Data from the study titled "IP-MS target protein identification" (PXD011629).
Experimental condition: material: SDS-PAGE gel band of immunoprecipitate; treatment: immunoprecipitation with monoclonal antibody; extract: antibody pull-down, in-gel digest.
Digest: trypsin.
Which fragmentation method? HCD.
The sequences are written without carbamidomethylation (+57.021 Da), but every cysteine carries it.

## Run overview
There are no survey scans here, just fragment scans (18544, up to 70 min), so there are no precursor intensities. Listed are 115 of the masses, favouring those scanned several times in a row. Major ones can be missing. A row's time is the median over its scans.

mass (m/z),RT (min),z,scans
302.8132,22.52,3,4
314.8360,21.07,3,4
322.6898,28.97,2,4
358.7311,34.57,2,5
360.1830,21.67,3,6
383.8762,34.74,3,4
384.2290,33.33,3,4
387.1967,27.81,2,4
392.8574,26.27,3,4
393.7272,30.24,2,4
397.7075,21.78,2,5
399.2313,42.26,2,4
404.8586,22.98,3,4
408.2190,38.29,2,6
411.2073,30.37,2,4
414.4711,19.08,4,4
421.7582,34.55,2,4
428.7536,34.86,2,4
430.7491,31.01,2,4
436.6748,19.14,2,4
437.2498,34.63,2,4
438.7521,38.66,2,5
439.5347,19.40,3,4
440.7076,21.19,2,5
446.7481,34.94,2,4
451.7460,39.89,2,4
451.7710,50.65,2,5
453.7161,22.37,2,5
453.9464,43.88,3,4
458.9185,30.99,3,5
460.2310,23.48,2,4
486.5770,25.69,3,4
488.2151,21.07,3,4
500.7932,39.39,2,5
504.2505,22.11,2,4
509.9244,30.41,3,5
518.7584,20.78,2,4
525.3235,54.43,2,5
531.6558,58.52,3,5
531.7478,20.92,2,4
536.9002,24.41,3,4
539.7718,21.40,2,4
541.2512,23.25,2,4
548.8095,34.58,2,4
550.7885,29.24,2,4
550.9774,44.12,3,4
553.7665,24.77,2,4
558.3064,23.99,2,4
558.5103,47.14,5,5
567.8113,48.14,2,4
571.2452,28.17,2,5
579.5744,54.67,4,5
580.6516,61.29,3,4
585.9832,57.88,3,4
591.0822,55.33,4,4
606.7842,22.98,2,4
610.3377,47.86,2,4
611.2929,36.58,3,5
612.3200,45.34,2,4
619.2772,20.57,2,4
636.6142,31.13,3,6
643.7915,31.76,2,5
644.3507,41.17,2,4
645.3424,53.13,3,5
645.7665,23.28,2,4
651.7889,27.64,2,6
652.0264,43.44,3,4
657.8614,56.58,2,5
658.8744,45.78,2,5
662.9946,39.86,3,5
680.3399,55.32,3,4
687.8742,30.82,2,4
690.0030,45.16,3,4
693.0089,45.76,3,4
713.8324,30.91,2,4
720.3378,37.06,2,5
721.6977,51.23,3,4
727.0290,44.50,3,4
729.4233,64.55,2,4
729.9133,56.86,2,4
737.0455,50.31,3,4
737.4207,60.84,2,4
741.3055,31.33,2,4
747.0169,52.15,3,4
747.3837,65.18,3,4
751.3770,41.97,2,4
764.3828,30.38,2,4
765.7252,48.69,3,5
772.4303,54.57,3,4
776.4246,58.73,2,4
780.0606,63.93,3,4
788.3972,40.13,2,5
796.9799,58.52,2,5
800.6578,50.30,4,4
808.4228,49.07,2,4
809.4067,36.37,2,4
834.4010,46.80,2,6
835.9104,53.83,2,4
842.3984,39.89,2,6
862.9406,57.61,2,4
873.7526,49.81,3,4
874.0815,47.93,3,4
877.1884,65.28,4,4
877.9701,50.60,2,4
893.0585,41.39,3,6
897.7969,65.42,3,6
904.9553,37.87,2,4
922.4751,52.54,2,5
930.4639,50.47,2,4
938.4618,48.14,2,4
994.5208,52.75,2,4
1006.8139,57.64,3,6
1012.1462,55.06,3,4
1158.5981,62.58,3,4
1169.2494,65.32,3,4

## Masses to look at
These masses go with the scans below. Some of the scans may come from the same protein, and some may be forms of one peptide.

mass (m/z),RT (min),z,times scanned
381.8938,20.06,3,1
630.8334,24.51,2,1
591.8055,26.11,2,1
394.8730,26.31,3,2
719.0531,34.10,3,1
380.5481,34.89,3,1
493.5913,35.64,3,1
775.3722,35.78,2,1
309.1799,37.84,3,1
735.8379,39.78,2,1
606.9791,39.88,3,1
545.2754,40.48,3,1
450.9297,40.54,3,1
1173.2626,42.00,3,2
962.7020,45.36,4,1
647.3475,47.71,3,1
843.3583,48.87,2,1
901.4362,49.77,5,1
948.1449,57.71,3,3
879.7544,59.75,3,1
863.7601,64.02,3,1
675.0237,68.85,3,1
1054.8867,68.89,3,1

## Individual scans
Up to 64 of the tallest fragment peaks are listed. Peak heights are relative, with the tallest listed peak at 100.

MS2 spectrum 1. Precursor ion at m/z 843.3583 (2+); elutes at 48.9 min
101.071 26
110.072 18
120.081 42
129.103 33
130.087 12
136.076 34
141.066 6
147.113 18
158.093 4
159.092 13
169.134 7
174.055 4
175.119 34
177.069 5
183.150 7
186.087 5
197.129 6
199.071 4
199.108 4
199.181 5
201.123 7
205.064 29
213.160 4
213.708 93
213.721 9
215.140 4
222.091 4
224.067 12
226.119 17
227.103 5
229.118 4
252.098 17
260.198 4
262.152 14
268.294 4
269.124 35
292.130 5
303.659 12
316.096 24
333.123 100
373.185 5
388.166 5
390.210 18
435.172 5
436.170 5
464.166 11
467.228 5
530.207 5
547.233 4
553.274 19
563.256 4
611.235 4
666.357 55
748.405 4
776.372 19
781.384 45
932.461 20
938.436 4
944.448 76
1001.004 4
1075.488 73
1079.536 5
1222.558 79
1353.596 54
Fragment annotation: b3 (333.123), y9 (1222.558), y7 (944.448), y8 (1075.488), y5 (666.357), y10 (1353.596), y6 (781.384), Imm-F (120.081), b3-CH4SO (269.124), y1 (175.119), Imm-Y (136.076), b2 (205.064), Imm-Q (101.071), b3-NH3 (316.096), y4 (553.274), y3 (390.210), y2 (262.152), b4 (464.166), int DL-CO (201.123), b2-CH4SO (141.066), int GQ (186.087), a2 (177.069), y3-NH3 (373.185), a4 (436.170), int YQ (292.130), y1-NH3 (158.093), int DL (229.118), b5-CH4SO (547.233), b5 (611.235)
Putative IDs:
1. M(+15.99)GQMFMYDLYQSR, 99%

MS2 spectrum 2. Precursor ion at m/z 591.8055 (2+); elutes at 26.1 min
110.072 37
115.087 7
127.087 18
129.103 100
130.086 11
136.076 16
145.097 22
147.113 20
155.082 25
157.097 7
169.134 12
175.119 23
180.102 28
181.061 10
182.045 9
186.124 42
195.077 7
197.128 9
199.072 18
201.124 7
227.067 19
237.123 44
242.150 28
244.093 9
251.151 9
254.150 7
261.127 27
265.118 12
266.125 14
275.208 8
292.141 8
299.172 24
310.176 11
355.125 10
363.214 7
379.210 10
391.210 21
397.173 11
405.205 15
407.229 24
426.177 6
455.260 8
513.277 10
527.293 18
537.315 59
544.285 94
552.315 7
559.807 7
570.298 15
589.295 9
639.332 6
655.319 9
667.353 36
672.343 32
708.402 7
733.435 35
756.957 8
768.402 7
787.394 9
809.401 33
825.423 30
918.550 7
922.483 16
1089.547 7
Fragment annotation: y6 (544.285), Imm-H (110.072), y8 (809.401), y7 (672.343), b2 (261.127), y1 (175.119), y9 (922.483), y8 2+ (405.205), int IHQ (379.210), y7-NH3 (655.319), b2-CH4SO (197.128), precursor-CH4SO 2+ (559.807), b5 (639.332)
Putative IDs:
1. IM(+15.99)IHQPSGGAR, 99%

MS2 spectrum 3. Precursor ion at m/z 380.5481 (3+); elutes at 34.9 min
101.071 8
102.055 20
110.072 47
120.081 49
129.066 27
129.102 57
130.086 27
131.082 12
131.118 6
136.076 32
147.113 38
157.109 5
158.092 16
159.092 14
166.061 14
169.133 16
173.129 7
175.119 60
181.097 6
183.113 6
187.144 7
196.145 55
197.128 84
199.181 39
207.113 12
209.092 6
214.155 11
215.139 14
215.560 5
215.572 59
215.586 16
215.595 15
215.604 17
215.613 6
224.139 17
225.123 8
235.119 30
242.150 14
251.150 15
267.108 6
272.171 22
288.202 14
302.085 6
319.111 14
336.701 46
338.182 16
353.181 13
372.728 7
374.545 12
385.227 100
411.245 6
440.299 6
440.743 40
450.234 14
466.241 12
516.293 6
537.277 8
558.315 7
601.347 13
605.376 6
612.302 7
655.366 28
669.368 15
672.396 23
Fragment annotation: y6 2+ (385.227), y1 (175.119), Imm-F (120.081), y5 2+ (336.701), y7-H2O 2+ (440.743), y5-NH3 (655.366), y5 (672.396), y2 (272.171), Imm-E (102.055), b2-H2O (224.139), y1-NH3 (158.092), b4-H2O (450.234), b2 (242.150), b3-H2O (353.181), precursor-H2O 3+ (374.545), a2 (214.155), a1 (101.071), b2-NH3 (225.123), y4-NH3 (558.315), y3-NH3 (411.245), y1-H2O (157.109)
Putative IDs:
1. QIEPPFRPR, 99%

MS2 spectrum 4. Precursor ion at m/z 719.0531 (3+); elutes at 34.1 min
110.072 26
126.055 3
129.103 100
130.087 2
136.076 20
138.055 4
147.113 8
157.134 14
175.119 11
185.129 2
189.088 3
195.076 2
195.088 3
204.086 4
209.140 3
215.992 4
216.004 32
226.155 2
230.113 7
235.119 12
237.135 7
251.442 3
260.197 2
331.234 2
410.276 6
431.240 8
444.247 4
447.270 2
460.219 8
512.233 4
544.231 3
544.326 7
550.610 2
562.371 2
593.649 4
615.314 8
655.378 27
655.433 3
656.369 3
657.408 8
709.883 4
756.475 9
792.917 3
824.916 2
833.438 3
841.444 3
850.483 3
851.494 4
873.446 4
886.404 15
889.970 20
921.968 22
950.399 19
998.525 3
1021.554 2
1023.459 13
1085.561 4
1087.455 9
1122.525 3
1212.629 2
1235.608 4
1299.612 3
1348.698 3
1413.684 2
Fragment annotation: Imm-H (110.072), y16 2+ (921.968), y16-CH4SO 2+ (889.970), y8 (950.399), y8-CH4SO (886.404), a2 (157.134), y9-CH4SO (1023.459), y1 (175.119), y9 (1087.455), int PPHVIL (657.408), int PPHV (431.240), int PPHVI (544.326), b4 (410.276), y9-CH4SO 2+ (512.233), y11-CH4SO (1235.608), y15 2+ (873.446), y10-CH4SO (1122.525), y12-CH4SO (1348.698), y15-CH4SO 2+ (841.444), y9 2+ (544.231), y14-CH4SO 2+ (792.917), y11 (1299.612), y14 2+ (824.916), int PHVI (447.270), b2 (185.129)
Putative IDs:
1. ALKPPHVILVHGEQNEM(+15.99)AR, 90%

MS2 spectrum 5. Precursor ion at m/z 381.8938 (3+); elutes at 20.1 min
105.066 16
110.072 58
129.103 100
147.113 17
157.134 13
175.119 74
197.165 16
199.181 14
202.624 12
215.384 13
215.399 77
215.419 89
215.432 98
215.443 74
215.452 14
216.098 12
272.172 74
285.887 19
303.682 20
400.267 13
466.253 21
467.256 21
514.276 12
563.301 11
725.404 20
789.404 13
Fragment annotation: y2 (272.172), y1 (175.119), y6-CH4SO (725.404), y6 (789.404), y3 (400.267)
Putative IDs:
1. KIINQM(+15.99)KPR, 99%

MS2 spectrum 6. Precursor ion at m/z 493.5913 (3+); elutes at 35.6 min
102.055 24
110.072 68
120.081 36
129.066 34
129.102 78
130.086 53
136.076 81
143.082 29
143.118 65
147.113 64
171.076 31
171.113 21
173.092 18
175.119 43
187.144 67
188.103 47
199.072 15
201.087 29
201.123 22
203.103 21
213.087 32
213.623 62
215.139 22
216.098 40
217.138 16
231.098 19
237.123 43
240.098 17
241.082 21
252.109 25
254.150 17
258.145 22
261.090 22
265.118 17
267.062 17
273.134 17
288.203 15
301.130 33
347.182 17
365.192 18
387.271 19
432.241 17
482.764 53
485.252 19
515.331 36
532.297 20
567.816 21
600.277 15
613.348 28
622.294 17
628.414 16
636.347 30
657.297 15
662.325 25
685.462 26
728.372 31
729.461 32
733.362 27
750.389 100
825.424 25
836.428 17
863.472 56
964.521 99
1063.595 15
Fragment annotation: y6 (750.389), y8 (964.521), y1-H2O (129.102), y1 (147.113), y7 (863.472), y8 2+ (482.764), y1-NH3 (130.086), a2 (188.103), b2 (216.098), Imm-F (120.081), y5 (636.347), y6-NH3 (733.362), Imm-E (102.055), y2-H2O (258.145), y10 2+ (567.816), y9 2+ (532.297), y7 2+ (432.241), y9 (1063.595), b2-NH3 (199.072)
Putative IDs:
1. NTEAVTLNFRGEK, 99%

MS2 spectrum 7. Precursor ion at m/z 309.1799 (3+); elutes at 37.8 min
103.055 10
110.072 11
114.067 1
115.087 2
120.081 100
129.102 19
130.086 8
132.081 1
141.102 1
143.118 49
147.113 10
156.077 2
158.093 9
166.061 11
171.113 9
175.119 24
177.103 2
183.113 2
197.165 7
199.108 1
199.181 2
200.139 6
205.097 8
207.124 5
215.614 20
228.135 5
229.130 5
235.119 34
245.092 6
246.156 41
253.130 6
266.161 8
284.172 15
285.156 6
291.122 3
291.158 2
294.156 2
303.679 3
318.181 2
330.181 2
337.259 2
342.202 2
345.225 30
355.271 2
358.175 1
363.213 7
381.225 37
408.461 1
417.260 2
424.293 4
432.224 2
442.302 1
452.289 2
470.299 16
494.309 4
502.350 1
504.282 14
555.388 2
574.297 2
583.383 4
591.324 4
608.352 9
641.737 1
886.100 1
Fragment annotation: Imm-F (120.081), y3 (381.225), y1-H2O (129.102), y2 (284.172), Imm-H (110.072), y1 (147.113), y5 (608.352), y2-H2O (266.161), b2 (205.097), y1-NH3 (130.086), y3-H2O (363.213), int GIN (285.156), y4 (494.309), y5-NH3 (591.324), b3 (318.181), b4 (432.224), a2 (177.103)
Putative IDs:
1. FGINIPHK, 99%

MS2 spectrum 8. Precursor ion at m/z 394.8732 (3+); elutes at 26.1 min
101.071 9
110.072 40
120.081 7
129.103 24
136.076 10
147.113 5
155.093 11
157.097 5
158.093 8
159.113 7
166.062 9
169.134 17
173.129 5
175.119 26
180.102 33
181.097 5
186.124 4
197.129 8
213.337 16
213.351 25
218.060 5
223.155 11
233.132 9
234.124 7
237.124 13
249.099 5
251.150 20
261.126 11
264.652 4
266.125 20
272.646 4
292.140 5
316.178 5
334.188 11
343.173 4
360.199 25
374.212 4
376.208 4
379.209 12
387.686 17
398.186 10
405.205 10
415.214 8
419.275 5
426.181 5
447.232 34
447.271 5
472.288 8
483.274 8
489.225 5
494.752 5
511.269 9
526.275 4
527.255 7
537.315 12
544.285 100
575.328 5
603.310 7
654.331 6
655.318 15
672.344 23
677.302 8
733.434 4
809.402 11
The same neutral mass as scan 2, at another charge and at about the same time. The peaks in common include scan 2's b2, y1, y6, y7, y8 and y8 2+.
Fragment annotation: y6 (544.285), Imm-H (110.072), y5 (447.232), y1 (175.119), y4 (360.199), y7 (672.344), int HQ (266.125), int IH (251.150), y7-NH3 (655.318), int IHQ (379.209), b2 (261.126), int IH-CO (223.155), y8 (809.402), y8 2+ (405.205), int M(+15.99)IH (398.186), a2 (233.132), Imm-Q (101.071), b4 (511.269), a4 (483.274), y1-NH3 (158.093), b2-CH4SO (197.129), y6-NH3 (527.255), y7-H2O (654.331), b5-CH4SO (575.328), b4-CH4SO (447.271), y6 2+ (272.646), b3 (374.212), y6-H2O (526.275), y4-NH3 (343.173)
Putative IDs:
1. IM(+15.99)IHQPSGGAR, 99%

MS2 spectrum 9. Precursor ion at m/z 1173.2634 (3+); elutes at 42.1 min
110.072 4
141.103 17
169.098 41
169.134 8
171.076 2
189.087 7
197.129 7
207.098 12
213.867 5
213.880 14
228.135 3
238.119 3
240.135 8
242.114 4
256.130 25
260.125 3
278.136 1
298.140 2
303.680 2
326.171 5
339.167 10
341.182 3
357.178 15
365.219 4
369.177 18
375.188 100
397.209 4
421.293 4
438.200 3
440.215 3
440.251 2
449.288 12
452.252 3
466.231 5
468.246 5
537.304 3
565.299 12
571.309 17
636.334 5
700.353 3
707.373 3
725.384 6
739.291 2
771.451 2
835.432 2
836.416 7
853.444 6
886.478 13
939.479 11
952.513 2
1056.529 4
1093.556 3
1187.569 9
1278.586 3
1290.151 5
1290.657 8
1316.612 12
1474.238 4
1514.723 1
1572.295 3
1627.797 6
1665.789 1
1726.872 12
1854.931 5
Fragment annotation: y4 (375.188), int AP (169.098), int PAS (256.130), int EAAP (369.177), y6 (571.309), int AP-CO (141.103), y4-H2O (357.178), b8 (886.478), b4 (449.288), b12 (1316.612), int PVEAAP (565.299), b16 (1726.872), y2 (207.098), y10 (939.479), b11 (1187.569), b24 2+ iso1 (1290.657), int PV-CO (169.134), int AAP (240.135), y2-H2O (189.087), int PV (197.129), b15 (1627.797), int PVEAA (468.246), int EPV (326.171), b24 2+ (1290.151), b17 (1854.931), int PAAEP (466.231), int PVEA (397.209), b28 2+ (1474.238), int PVPA (365.219), Imm-H (110.072), b19 2+ (1056.529), a4 (421.293), int PPQD (438.200), y3-H2O (260.125), y7 (700.353), int PAS-H2O (238.119), int VQ (228.135), b30 2+ (1572.295), int PVPAS (452.252), b7 (771.451), int AEP (298.140), b14 (1514.723), y3 (278.136)
Putative IDs:
1. VLVHPPQDGEDEPTLVQKEPVEAAPAAEPVPAST, 90%

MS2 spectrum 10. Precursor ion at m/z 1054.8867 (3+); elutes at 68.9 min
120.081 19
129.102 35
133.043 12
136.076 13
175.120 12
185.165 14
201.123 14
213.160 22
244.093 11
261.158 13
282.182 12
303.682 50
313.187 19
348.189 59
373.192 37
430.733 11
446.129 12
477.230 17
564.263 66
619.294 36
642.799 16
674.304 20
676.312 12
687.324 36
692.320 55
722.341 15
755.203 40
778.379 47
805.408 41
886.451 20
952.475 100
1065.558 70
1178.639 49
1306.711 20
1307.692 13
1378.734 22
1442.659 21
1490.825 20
Fragment annotation: y8 (952.475), y9 (1065.558), y5 (564.263), y3 (348.189), y6 (692.320), y10 (1178.639), y7 (805.408), b3 (373.192), b5 (619.294), y1-H2O (129.102), b2 (213.160), b14-H2O (1442.659), y11 (1306.711), b8 (886.451), y13 (1490.825), y6-H2O (674.304), Imm-F (120.081), int IAQ (313.187), y4 (477.230), int SL (201.123), a2 (185.165), y2 (261.158), Imm-C(cam) (133.043), b6 (676.312)
Putative IDs:
1. IVCVM(+15.99)GPIDDSVASLVIAQLLFLQSESNK, 99%

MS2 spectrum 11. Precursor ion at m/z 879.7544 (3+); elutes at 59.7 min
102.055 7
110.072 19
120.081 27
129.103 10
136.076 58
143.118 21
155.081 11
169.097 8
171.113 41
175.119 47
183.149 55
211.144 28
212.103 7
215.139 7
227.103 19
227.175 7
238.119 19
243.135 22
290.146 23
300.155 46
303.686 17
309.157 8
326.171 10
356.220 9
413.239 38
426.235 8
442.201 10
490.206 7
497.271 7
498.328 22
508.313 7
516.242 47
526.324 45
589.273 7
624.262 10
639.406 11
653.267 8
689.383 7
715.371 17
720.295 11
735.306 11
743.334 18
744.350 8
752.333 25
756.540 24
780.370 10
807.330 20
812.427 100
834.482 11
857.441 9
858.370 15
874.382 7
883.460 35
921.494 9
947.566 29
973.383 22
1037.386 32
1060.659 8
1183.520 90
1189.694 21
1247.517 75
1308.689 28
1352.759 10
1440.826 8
Fragment annotation: y11-CH4SO (1183.520), y11 (1247.517), Imm-Y (136.076), y1 (175.119), y4 (516.242), b3 (300.155), b5 (526.324), b2 (171.113), b4 (413.239), y9 (1037.386), Imm-F (120.081), y2 (290.146), a5 (498.328), y9-CH4SO (973.383), a2 (143.118), y7 (807.330), y7-CH4SO (743.334), b6 (639.406), y6 (720.295), int PID (326.171), y11 2+ (624.262), int NNNV (442.201), int LEL (356.220), Imm-E (102.055), b5-H2O (508.313), int FNNN (490.206)
Putative IDs:
1. GLELLIYFNNNVPIDDSGM(+15.99)PEDR, 99%

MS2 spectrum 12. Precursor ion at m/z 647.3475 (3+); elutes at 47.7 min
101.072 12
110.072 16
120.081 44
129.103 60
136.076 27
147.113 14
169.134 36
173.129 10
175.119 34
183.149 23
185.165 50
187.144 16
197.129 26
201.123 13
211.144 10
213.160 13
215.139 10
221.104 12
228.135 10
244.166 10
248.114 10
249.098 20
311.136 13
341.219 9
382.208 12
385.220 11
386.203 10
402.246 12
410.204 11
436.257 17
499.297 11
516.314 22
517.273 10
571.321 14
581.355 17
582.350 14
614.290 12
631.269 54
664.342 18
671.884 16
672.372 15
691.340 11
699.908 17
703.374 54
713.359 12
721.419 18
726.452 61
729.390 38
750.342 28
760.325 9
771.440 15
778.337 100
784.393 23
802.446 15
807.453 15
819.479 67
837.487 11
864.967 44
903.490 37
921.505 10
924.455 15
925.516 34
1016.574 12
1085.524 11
Fragment annotation: y6 (703.374), y15-NH3 2+ (864.967), y8 (903.490), y1 (175.119), Imm-Y (136.076), b6 (664.342), Imm-H (110.072), y7 (802.446), b8 (924.455), y9 (1016.574), Imm-Q (101.072), y3 (402.246), y3-NH3 (385.220), y4 (517.273)
Putative IDs:
1. GHQLLDPYLTVSVDQVR, 99%

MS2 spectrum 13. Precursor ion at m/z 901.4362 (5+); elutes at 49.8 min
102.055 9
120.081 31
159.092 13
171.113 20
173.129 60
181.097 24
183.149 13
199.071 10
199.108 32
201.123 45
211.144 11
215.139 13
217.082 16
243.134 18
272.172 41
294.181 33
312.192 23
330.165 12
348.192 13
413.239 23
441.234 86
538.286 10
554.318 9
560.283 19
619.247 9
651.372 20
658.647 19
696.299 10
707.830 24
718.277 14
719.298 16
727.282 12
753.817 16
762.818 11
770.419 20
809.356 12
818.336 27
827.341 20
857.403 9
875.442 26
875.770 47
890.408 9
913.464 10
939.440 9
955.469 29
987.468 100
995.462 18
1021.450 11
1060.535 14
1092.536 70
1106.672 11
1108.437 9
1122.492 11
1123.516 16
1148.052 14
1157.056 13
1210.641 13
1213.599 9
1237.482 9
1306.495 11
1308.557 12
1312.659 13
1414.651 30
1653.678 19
Fragment annotation: y17 2+ (987.468), int PTLE (441.234), y19 2+ (1092.536), a2 (173.129), y23 3+ iso1 (875.770), b2 (201.123), y2 (272.172), int IPT-H2O (294.181), int PT (199.108), Imm-F (120.081), y12 (1414.651), y17-CH4SO 2+ (955.469), b15-H2O 2+ (818.336), y23 3+ (875.442), y12 2+ (707.830), int PT-H2O (181.097), int IPT (312.192), int PT-CO (171.113), int PTLEPL (651.372), b15 2+ (827.341), y17 3+ (658.647), b15 (1653.678), int PPHEV (560.283), y8 (995.462), int EI (243.134), b14-H2O 2+ (753.817), b13 2+ (719.298), y9 (1123.516), int ES (217.082), y19-CH4SO 2+ (1060.535), y20-H2O 2+ (1148.052), y23 2+ (1312.659), b3 (348.192), int IP-CO (183.149), y20 2+ (1157.056), int TL (215.139), int SEI (330.165), y6 (809.356), b12 (1308.557), b10 (1122.492), b14 2+ (762.818), b9 (1021.450), int IP (211.144), int ES-H2O (199.071), int PTLEP (538.286), y21 2+ (1213.599), Imm-E (102.055), y15 2+ (890.408)
Putative IDs:
1. SLFGDDEKETGEESEIIPTLEPLPPHEVPGHQSVFM(+15.99)NEPR, 90%

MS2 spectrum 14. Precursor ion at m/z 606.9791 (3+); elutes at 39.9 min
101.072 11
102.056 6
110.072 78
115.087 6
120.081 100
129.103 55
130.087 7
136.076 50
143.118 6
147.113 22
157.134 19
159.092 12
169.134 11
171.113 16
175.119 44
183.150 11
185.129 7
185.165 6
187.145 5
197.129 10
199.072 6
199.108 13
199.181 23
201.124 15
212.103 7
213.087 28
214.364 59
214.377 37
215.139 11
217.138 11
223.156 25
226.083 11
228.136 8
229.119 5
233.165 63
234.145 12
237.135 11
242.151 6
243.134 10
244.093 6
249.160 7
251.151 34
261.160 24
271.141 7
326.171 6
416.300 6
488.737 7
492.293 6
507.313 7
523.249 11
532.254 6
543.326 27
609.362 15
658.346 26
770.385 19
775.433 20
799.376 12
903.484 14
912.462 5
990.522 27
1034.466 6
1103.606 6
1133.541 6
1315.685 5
Fragment annotation: Imm-F (120.081), a2 (233.165), y1 (175.119), y8 (990.522), y11 2+ (658.346), b2 (261.160), y6 (775.433), y7 (903.484), Imm-Q (101.072), y3 (416.300), Imm-E (102.056), y9 (1103.606), int PDL (326.171), y11 (1315.685)
Putative IDs:
1. FLENPDLSQTEEKLR, 99%

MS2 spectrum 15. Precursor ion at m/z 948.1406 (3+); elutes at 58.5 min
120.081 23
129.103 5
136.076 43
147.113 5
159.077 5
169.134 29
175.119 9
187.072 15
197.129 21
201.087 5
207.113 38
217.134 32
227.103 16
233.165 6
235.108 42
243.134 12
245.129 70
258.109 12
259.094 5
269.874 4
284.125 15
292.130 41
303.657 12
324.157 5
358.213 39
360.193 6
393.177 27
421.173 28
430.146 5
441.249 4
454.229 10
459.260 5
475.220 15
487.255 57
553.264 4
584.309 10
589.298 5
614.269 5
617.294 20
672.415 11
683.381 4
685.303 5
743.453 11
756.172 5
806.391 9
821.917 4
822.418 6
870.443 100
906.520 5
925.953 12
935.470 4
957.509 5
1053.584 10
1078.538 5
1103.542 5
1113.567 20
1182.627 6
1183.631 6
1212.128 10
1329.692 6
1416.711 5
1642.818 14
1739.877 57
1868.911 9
Fragment annotation: y14 2+ (870.443), int PF (245.129), int PFIE (487.255), y14 (1739.877), Imm-Y (136.076), b2 (235.108), b3 (292.130), int PFI (358.213), a2 (207.113), int PF-CO (217.134), int PV-CO (169.134), b4 (421.173), a4 (393.177), Imm-F (120.081), int PV (197.129), b6 (617.294), y18 2+ (1113.567), int EP (227.103), int GE (187.072), int GEP (284.125), y13 (1642.818), int AGE (258.109), int IE (243.134), y15-H2O 2+ (925.953), y5 (672.415), y6 (743.453), y8 (1053.584), int PFIEP (584.309), y15 (1868.911), y13 2+ iso1 (822.418), y10 (1329.692), y9 iso1 (1183.631), y9 (1182.627), y1-H2O (129.103), y7 (906.520), y1 (147.113), b10 (1103.542), int GE-CO (159.077), a6 (589.298), int EPP (324.157), int PVPF (441.249), y13 2+ (821.917), int PVPFIE (683.381)
Putative IDs:
1. YAGEPVPFIEPPESFEFYAQQLRK, 99%

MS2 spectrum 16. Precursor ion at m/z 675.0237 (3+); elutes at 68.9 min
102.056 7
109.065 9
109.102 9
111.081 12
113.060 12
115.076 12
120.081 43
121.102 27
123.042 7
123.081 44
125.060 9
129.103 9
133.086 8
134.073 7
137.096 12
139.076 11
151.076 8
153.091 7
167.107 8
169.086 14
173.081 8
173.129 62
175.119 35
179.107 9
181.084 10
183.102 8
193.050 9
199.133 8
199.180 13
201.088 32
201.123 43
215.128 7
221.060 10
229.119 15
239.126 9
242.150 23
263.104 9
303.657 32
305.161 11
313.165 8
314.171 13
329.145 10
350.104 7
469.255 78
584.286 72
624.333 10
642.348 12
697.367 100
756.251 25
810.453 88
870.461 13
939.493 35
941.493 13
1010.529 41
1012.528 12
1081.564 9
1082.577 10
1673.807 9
Fragment annotation: no assignments
Putative IDs: unassigned

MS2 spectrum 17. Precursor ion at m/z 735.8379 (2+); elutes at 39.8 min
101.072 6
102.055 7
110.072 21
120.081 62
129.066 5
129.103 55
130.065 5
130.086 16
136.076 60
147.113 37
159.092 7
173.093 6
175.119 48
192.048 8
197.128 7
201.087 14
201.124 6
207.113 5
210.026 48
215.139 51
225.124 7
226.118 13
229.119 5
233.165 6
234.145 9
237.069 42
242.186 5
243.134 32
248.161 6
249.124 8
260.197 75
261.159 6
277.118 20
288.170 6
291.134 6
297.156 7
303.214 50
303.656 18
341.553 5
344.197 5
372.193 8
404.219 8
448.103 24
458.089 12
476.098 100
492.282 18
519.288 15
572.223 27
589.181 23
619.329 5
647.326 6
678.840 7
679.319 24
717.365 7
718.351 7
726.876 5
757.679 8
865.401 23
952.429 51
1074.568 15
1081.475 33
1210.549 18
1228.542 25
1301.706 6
Fragment annotation: Imm-F (120.081), a2 (215.139), y7 (952.429), y2 (303.214), y1 (175.119), y8 (1081.475), b2 (243.134), y9 (1228.542), y5 (679.319), y6 (865.401), y4 (519.288), b3-H2O (372.193), b2-H2O (225.124), Imm-W (159.092), a1 (102.055)
Putative IDs:
1. ELFESWCTDKR, 99%

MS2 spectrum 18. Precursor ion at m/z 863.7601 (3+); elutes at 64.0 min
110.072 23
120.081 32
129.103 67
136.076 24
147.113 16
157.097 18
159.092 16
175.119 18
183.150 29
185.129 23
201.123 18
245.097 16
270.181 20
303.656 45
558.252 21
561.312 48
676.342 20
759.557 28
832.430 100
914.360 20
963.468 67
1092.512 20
Fragment annotation: y7 (832.430), a2 (129.103), y8 (963.468), y4 (561.312), int AL (185.129), y5 (676.342), b3 (270.181), y9 (1092.512), int SL (201.123), y1 (175.119), b2 (157.097), Imm-W (159.092), int PM(+15.99) (245.097)
Putative IDs:
1. GVIPM(+15.99)NAKDLEEALEMGVDWSLR, 90%

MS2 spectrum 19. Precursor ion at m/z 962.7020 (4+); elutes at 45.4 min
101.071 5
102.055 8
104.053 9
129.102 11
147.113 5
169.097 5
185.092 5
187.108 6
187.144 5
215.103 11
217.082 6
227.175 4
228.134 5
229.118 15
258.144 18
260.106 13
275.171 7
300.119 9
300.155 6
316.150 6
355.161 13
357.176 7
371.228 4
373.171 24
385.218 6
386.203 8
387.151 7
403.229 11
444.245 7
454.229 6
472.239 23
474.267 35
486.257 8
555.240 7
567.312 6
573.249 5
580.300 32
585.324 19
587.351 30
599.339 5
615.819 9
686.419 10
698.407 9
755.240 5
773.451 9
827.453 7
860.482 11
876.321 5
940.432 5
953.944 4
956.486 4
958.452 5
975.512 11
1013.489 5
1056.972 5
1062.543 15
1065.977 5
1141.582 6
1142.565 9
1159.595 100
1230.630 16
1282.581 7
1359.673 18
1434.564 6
Fragment annotation: y11 (1159.595), y4 (474.267), y11 2+ (580.300), y5 (587.351), b4 (373.171), b5 (472.239), b6 (585.324), y2-NH3 (258.144), y13 (1359.673), y12 (1230.630), y10 (1062.543), int VE (229.118), int MQ (260.106), b4-H2O (355.161), y8 (860.482), y1-H2O (129.102), b2 (215.103), y3 (403.229), y9 (975.512), y6 (686.419), b7 (698.407), y7 (773.451), b11 (1142.565), int PSD (300.119), Imm-M (104.053), y12 2+ (615.819), y3-NH3 (386.203), Imm-E (102.055), int ELKD (486.257), y2 (275.171), b8 (827.453), a5 (444.245), int PSDS (387.151), int QVE (357.176), y3-H2O (385.218), int DT (217.082), y11-H2O (1141.582), b5-H2O (454.229), a2 (187.108), b6-H2O (567.312), int GEL (300.155), b3 (316.150), y1 (147.113), b20-H2O 2+ (1056.972), int PS (185.092), Imm-Q (101.071), int QV (228.134), b20 2+ (1065.977), int AP (169.097), precursor-NH3 4+ (958.452), int PSDSSV (573.249), b9 (956.486), int ELK (371.228), int IL (227.175)
Putative IDs:
1. VDTGVILEEGELKDDGEDSEMQVEAPSDSSVIAQQK, 99%

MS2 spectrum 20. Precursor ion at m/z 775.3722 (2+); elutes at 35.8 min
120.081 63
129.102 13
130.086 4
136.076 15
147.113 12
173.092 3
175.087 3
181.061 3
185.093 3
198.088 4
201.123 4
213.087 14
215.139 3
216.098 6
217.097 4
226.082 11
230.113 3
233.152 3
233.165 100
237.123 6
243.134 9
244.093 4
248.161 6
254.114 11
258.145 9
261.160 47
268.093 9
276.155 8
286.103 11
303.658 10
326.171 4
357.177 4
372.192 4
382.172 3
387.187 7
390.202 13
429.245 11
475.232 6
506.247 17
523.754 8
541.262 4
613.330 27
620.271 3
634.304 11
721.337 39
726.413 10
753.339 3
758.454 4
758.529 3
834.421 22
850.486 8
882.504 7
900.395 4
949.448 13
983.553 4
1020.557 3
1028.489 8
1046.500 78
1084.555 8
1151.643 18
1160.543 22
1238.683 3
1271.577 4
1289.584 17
Relative to scan 14, the neutral mass is about 269.19 Da lighter. The peaks in common include scan 14's b2. Shifted by that mass: scan 14's y3 to 147.113 (y1 here), y6 to 506.247 (y4 here), y7 to 634.304 (y5 here), y8 to 721.337 (y6 here), y9 to 834.421 (y7 here).
Fragment annotation: a2 (233.165), y9 (1046.500), Imm-F (120.081), b2 (261.160), y6 (721.337), y10 (1160.543), y7 (834.421), y4 (506.247), y11 (1289.584), int PD (213.087), y8 (949.448), b3 (390.202), y1-H2O (129.102), y1 (147.113), int EN-H2O (226.082), y5 (634.304), y2-H2O (258.145), int LE (243.134), y9 2+ (523.754), y9-H2O (1028.489), y2 (276.155), y3-H2O (387.187), y8 2+ (475.232), int SQ (216.098), int PDLSQ (541.262), int EN (244.093), y11-H2O (1271.577), int LS (201.123), int PDL (326.171), b3-H2O (372.192), y1-NH3 (130.086), int LEN (357.177), int SQ-H2O (198.088), int LE-CO (215.139), int PD-CO (185.093), int QT (230.113)
Putative IDs:
1. FLENPDLSQTEEK, 99%

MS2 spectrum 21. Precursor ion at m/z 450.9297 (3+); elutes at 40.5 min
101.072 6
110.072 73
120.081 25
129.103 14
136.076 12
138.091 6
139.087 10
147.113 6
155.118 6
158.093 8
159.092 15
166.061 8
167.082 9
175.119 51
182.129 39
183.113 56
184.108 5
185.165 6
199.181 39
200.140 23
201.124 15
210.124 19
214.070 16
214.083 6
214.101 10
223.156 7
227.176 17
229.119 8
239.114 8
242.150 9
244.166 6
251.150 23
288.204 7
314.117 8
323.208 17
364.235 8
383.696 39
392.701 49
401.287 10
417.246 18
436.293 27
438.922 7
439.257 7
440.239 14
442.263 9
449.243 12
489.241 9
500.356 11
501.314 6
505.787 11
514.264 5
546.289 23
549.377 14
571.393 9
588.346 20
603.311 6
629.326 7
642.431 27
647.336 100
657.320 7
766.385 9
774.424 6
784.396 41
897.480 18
Fragment annotation: y5 (647.336), Imm-H (110.072), y1 (175.119), y6 2+ (392.701), y6 (784.396), y6-H2O 2+ (383.696), int IL-CO (199.181), b4-H2O (436.293), a2 (200.140), y4 (546.289), int LH (251.150), b2-H2O (210.124), y7 (897.480), y3 (417.246), int IL (227.176), b3-H2O (323.208), y7-H2O 2+ (440.239), b5-H2O (549.377), y7 2+ (449.243), y8 2+ (505.787), y6-H2O (766.385), y1-NH3 (158.093), int HT (239.114), int LLH (364.235), y5-H2O (629.326), int LH-CO (223.156), a1 (101.072)
Putative IDs:
1. QVILLHTELER, 99%

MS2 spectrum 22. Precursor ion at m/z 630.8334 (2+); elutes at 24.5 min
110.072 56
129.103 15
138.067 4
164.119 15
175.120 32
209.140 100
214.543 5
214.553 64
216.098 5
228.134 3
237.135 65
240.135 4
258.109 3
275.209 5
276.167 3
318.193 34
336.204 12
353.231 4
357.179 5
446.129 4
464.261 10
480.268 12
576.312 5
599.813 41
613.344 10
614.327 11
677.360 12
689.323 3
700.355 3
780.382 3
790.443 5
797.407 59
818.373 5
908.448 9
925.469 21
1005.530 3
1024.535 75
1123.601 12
Fragment annotation: a2 (209.140), y9 (1024.535), b2 (237.135), y7 (797.407), Imm-H (110.072), b3-H2O (318.193), y1 (175.120), y8 (925.469), y4 (480.268), y10 (1123.601), b3 (336.204), b4 (464.261), y8-NH3 (908.448), int VQ (228.134), y6 (700.355), y7-NH3 (780.382)
Putative IDs:
1. HVVQPGYPAHR, 99%

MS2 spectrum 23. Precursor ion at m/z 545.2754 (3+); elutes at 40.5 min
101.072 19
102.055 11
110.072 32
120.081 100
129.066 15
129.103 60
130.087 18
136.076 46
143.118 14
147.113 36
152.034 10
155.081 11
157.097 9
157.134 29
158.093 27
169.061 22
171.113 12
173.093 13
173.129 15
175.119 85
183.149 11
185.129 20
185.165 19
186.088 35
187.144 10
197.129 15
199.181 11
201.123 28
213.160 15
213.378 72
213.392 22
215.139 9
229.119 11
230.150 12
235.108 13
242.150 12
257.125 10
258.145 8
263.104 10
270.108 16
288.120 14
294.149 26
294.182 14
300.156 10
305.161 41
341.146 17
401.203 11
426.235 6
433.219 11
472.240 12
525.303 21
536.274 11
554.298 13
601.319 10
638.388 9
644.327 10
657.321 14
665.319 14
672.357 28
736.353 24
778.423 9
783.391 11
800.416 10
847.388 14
Fragment annotation: y1-H2O (129.103), y1 (147.113), b2 (186.088), y6-CH4SO (672.357), a2 (158.093), y2 (294.149), y6 (736.353), b2-NH3 (169.061), Imm-Q (101.072), y1-NH3 (130.087), b4-NH3 (341.146), int ATD-H2O (270.108), int ATD (288.120), y5 (665.319), b7 (657.321), y7-NH3 (847.388), y2-CH4SO (230.150), Imm-E (102.055), y4 (536.274), int ATDI (401.203), int DIA (300.156), y7-CH4SO (800.416), y5-CH4SO (601.319), b3 (257.125)
Putative IDs:
1. GQATDIAIQAEEIM(+15.99)K, 99%

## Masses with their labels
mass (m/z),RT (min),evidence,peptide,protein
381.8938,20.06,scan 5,KIINQM(+15.99)KPR,CPSF2
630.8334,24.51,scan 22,HVVQPGYPAHR,DCAKD
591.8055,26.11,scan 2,IM(+15.99)IHQPSGGAR,CLPP
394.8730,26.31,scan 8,IM(+15.99)IHQPSGGAR,CLPP
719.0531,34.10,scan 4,ALKPPHVILVHGEQNEM(+15.99)AR,CPSF3
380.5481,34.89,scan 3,QIEPPFRPR,PRKCH
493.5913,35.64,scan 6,NTEAVTLNFRGEK,CPSF3
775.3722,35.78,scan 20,FLENPDLSQTEEK,METTL17
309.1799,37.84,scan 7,FGINIPHK,PRKCH
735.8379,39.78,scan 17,ELFESWCTDKR,CPSF3
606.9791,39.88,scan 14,FLENPDLSQTEEKLR,METTL17
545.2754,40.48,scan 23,GQATDIAIQAEEIM(+15.99)K,CLPP
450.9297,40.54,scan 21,QVILLHTELER,DCAKD
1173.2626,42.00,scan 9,VLVHPPQDGEDEPTLVQKEPVEAAPAAEPVPAST,CLPP
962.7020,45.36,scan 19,VDTGVILEEGELKDDGEDSEMQVEAPSDSSVIAQQK,CPSF2
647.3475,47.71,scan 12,GHQLLDPYLTVSVDQVR,PRKCH
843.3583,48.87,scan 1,M(+15.99)GQMFMYDLYQSR,CPSF2
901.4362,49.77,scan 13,SLFGDDEKETGEESEIIPTLEPLPPHEVPGHQSVFM(+15.99)NEPR,CPSF2
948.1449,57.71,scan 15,YAGEPVPFIEPPESFEFYAQQLRK,LRPPRC
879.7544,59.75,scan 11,GLELLIYFNNNVPIDDSGM(+15.99)PEDR,TRBV12-3 (or a close relative)
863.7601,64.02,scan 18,GVIPM(+15.99)NAKDLEEALEMGVDWSLR,RTCB
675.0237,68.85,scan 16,unknown,-
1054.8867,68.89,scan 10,IVCVM(+15.99)GPIDDSVASLVIAQLLFLQSESNK,CLPP

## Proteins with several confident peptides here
- Scans 1, 5, 13 and 19: 4 peptides of Cleavage and polyadenylation specificity factor subunit 2 (CPSF2, Q9P2I0, Homo sapiens). These scans cover residues 93-105, 551-559, 642-677 and 681-720 of its 782 residues.
- Scans 2, 8, 9, 10 and 23: 4 peptides of ATP-dependent Clp protease proteolytic subunit, mitochondrial (CLPP, Q16740, Homo sapiens). These scans cover residues 84-112, 175-200 and 244-277 of its 277 residues.
- Scans 3, 7 and 12: 3 peptides of Protein kinase C eta type (PRKCH, P24723, Homo sapiens). These scans cover residues 37-53, 240-247 and 626-634 of its 683 residues.
- Scans 4, 6 and 17: 3 peptides of Cleavage and polyadenylation specificity factor subunit 3 (CPSF3, Q9UKF6, Homo sapiens). These scans cover residues 339-349, 408-426 and 450-462 of its 684 residues.
- Scans 14 and 20: 2 peptides of Ribosome assembly protein METTL17, mitochondrial (METTL17, Q9H7H0, Homo sapiens). These scans cover residues 117-131 of its 456 residues.
- Scans 21 and 22: 2 peptides of Dephospho-CoA kinase domain-containing protein (DCAKD, Q8WVC6, Homo sapiens). These scans cover residues 37-47 and 188-198 of its 231 residues.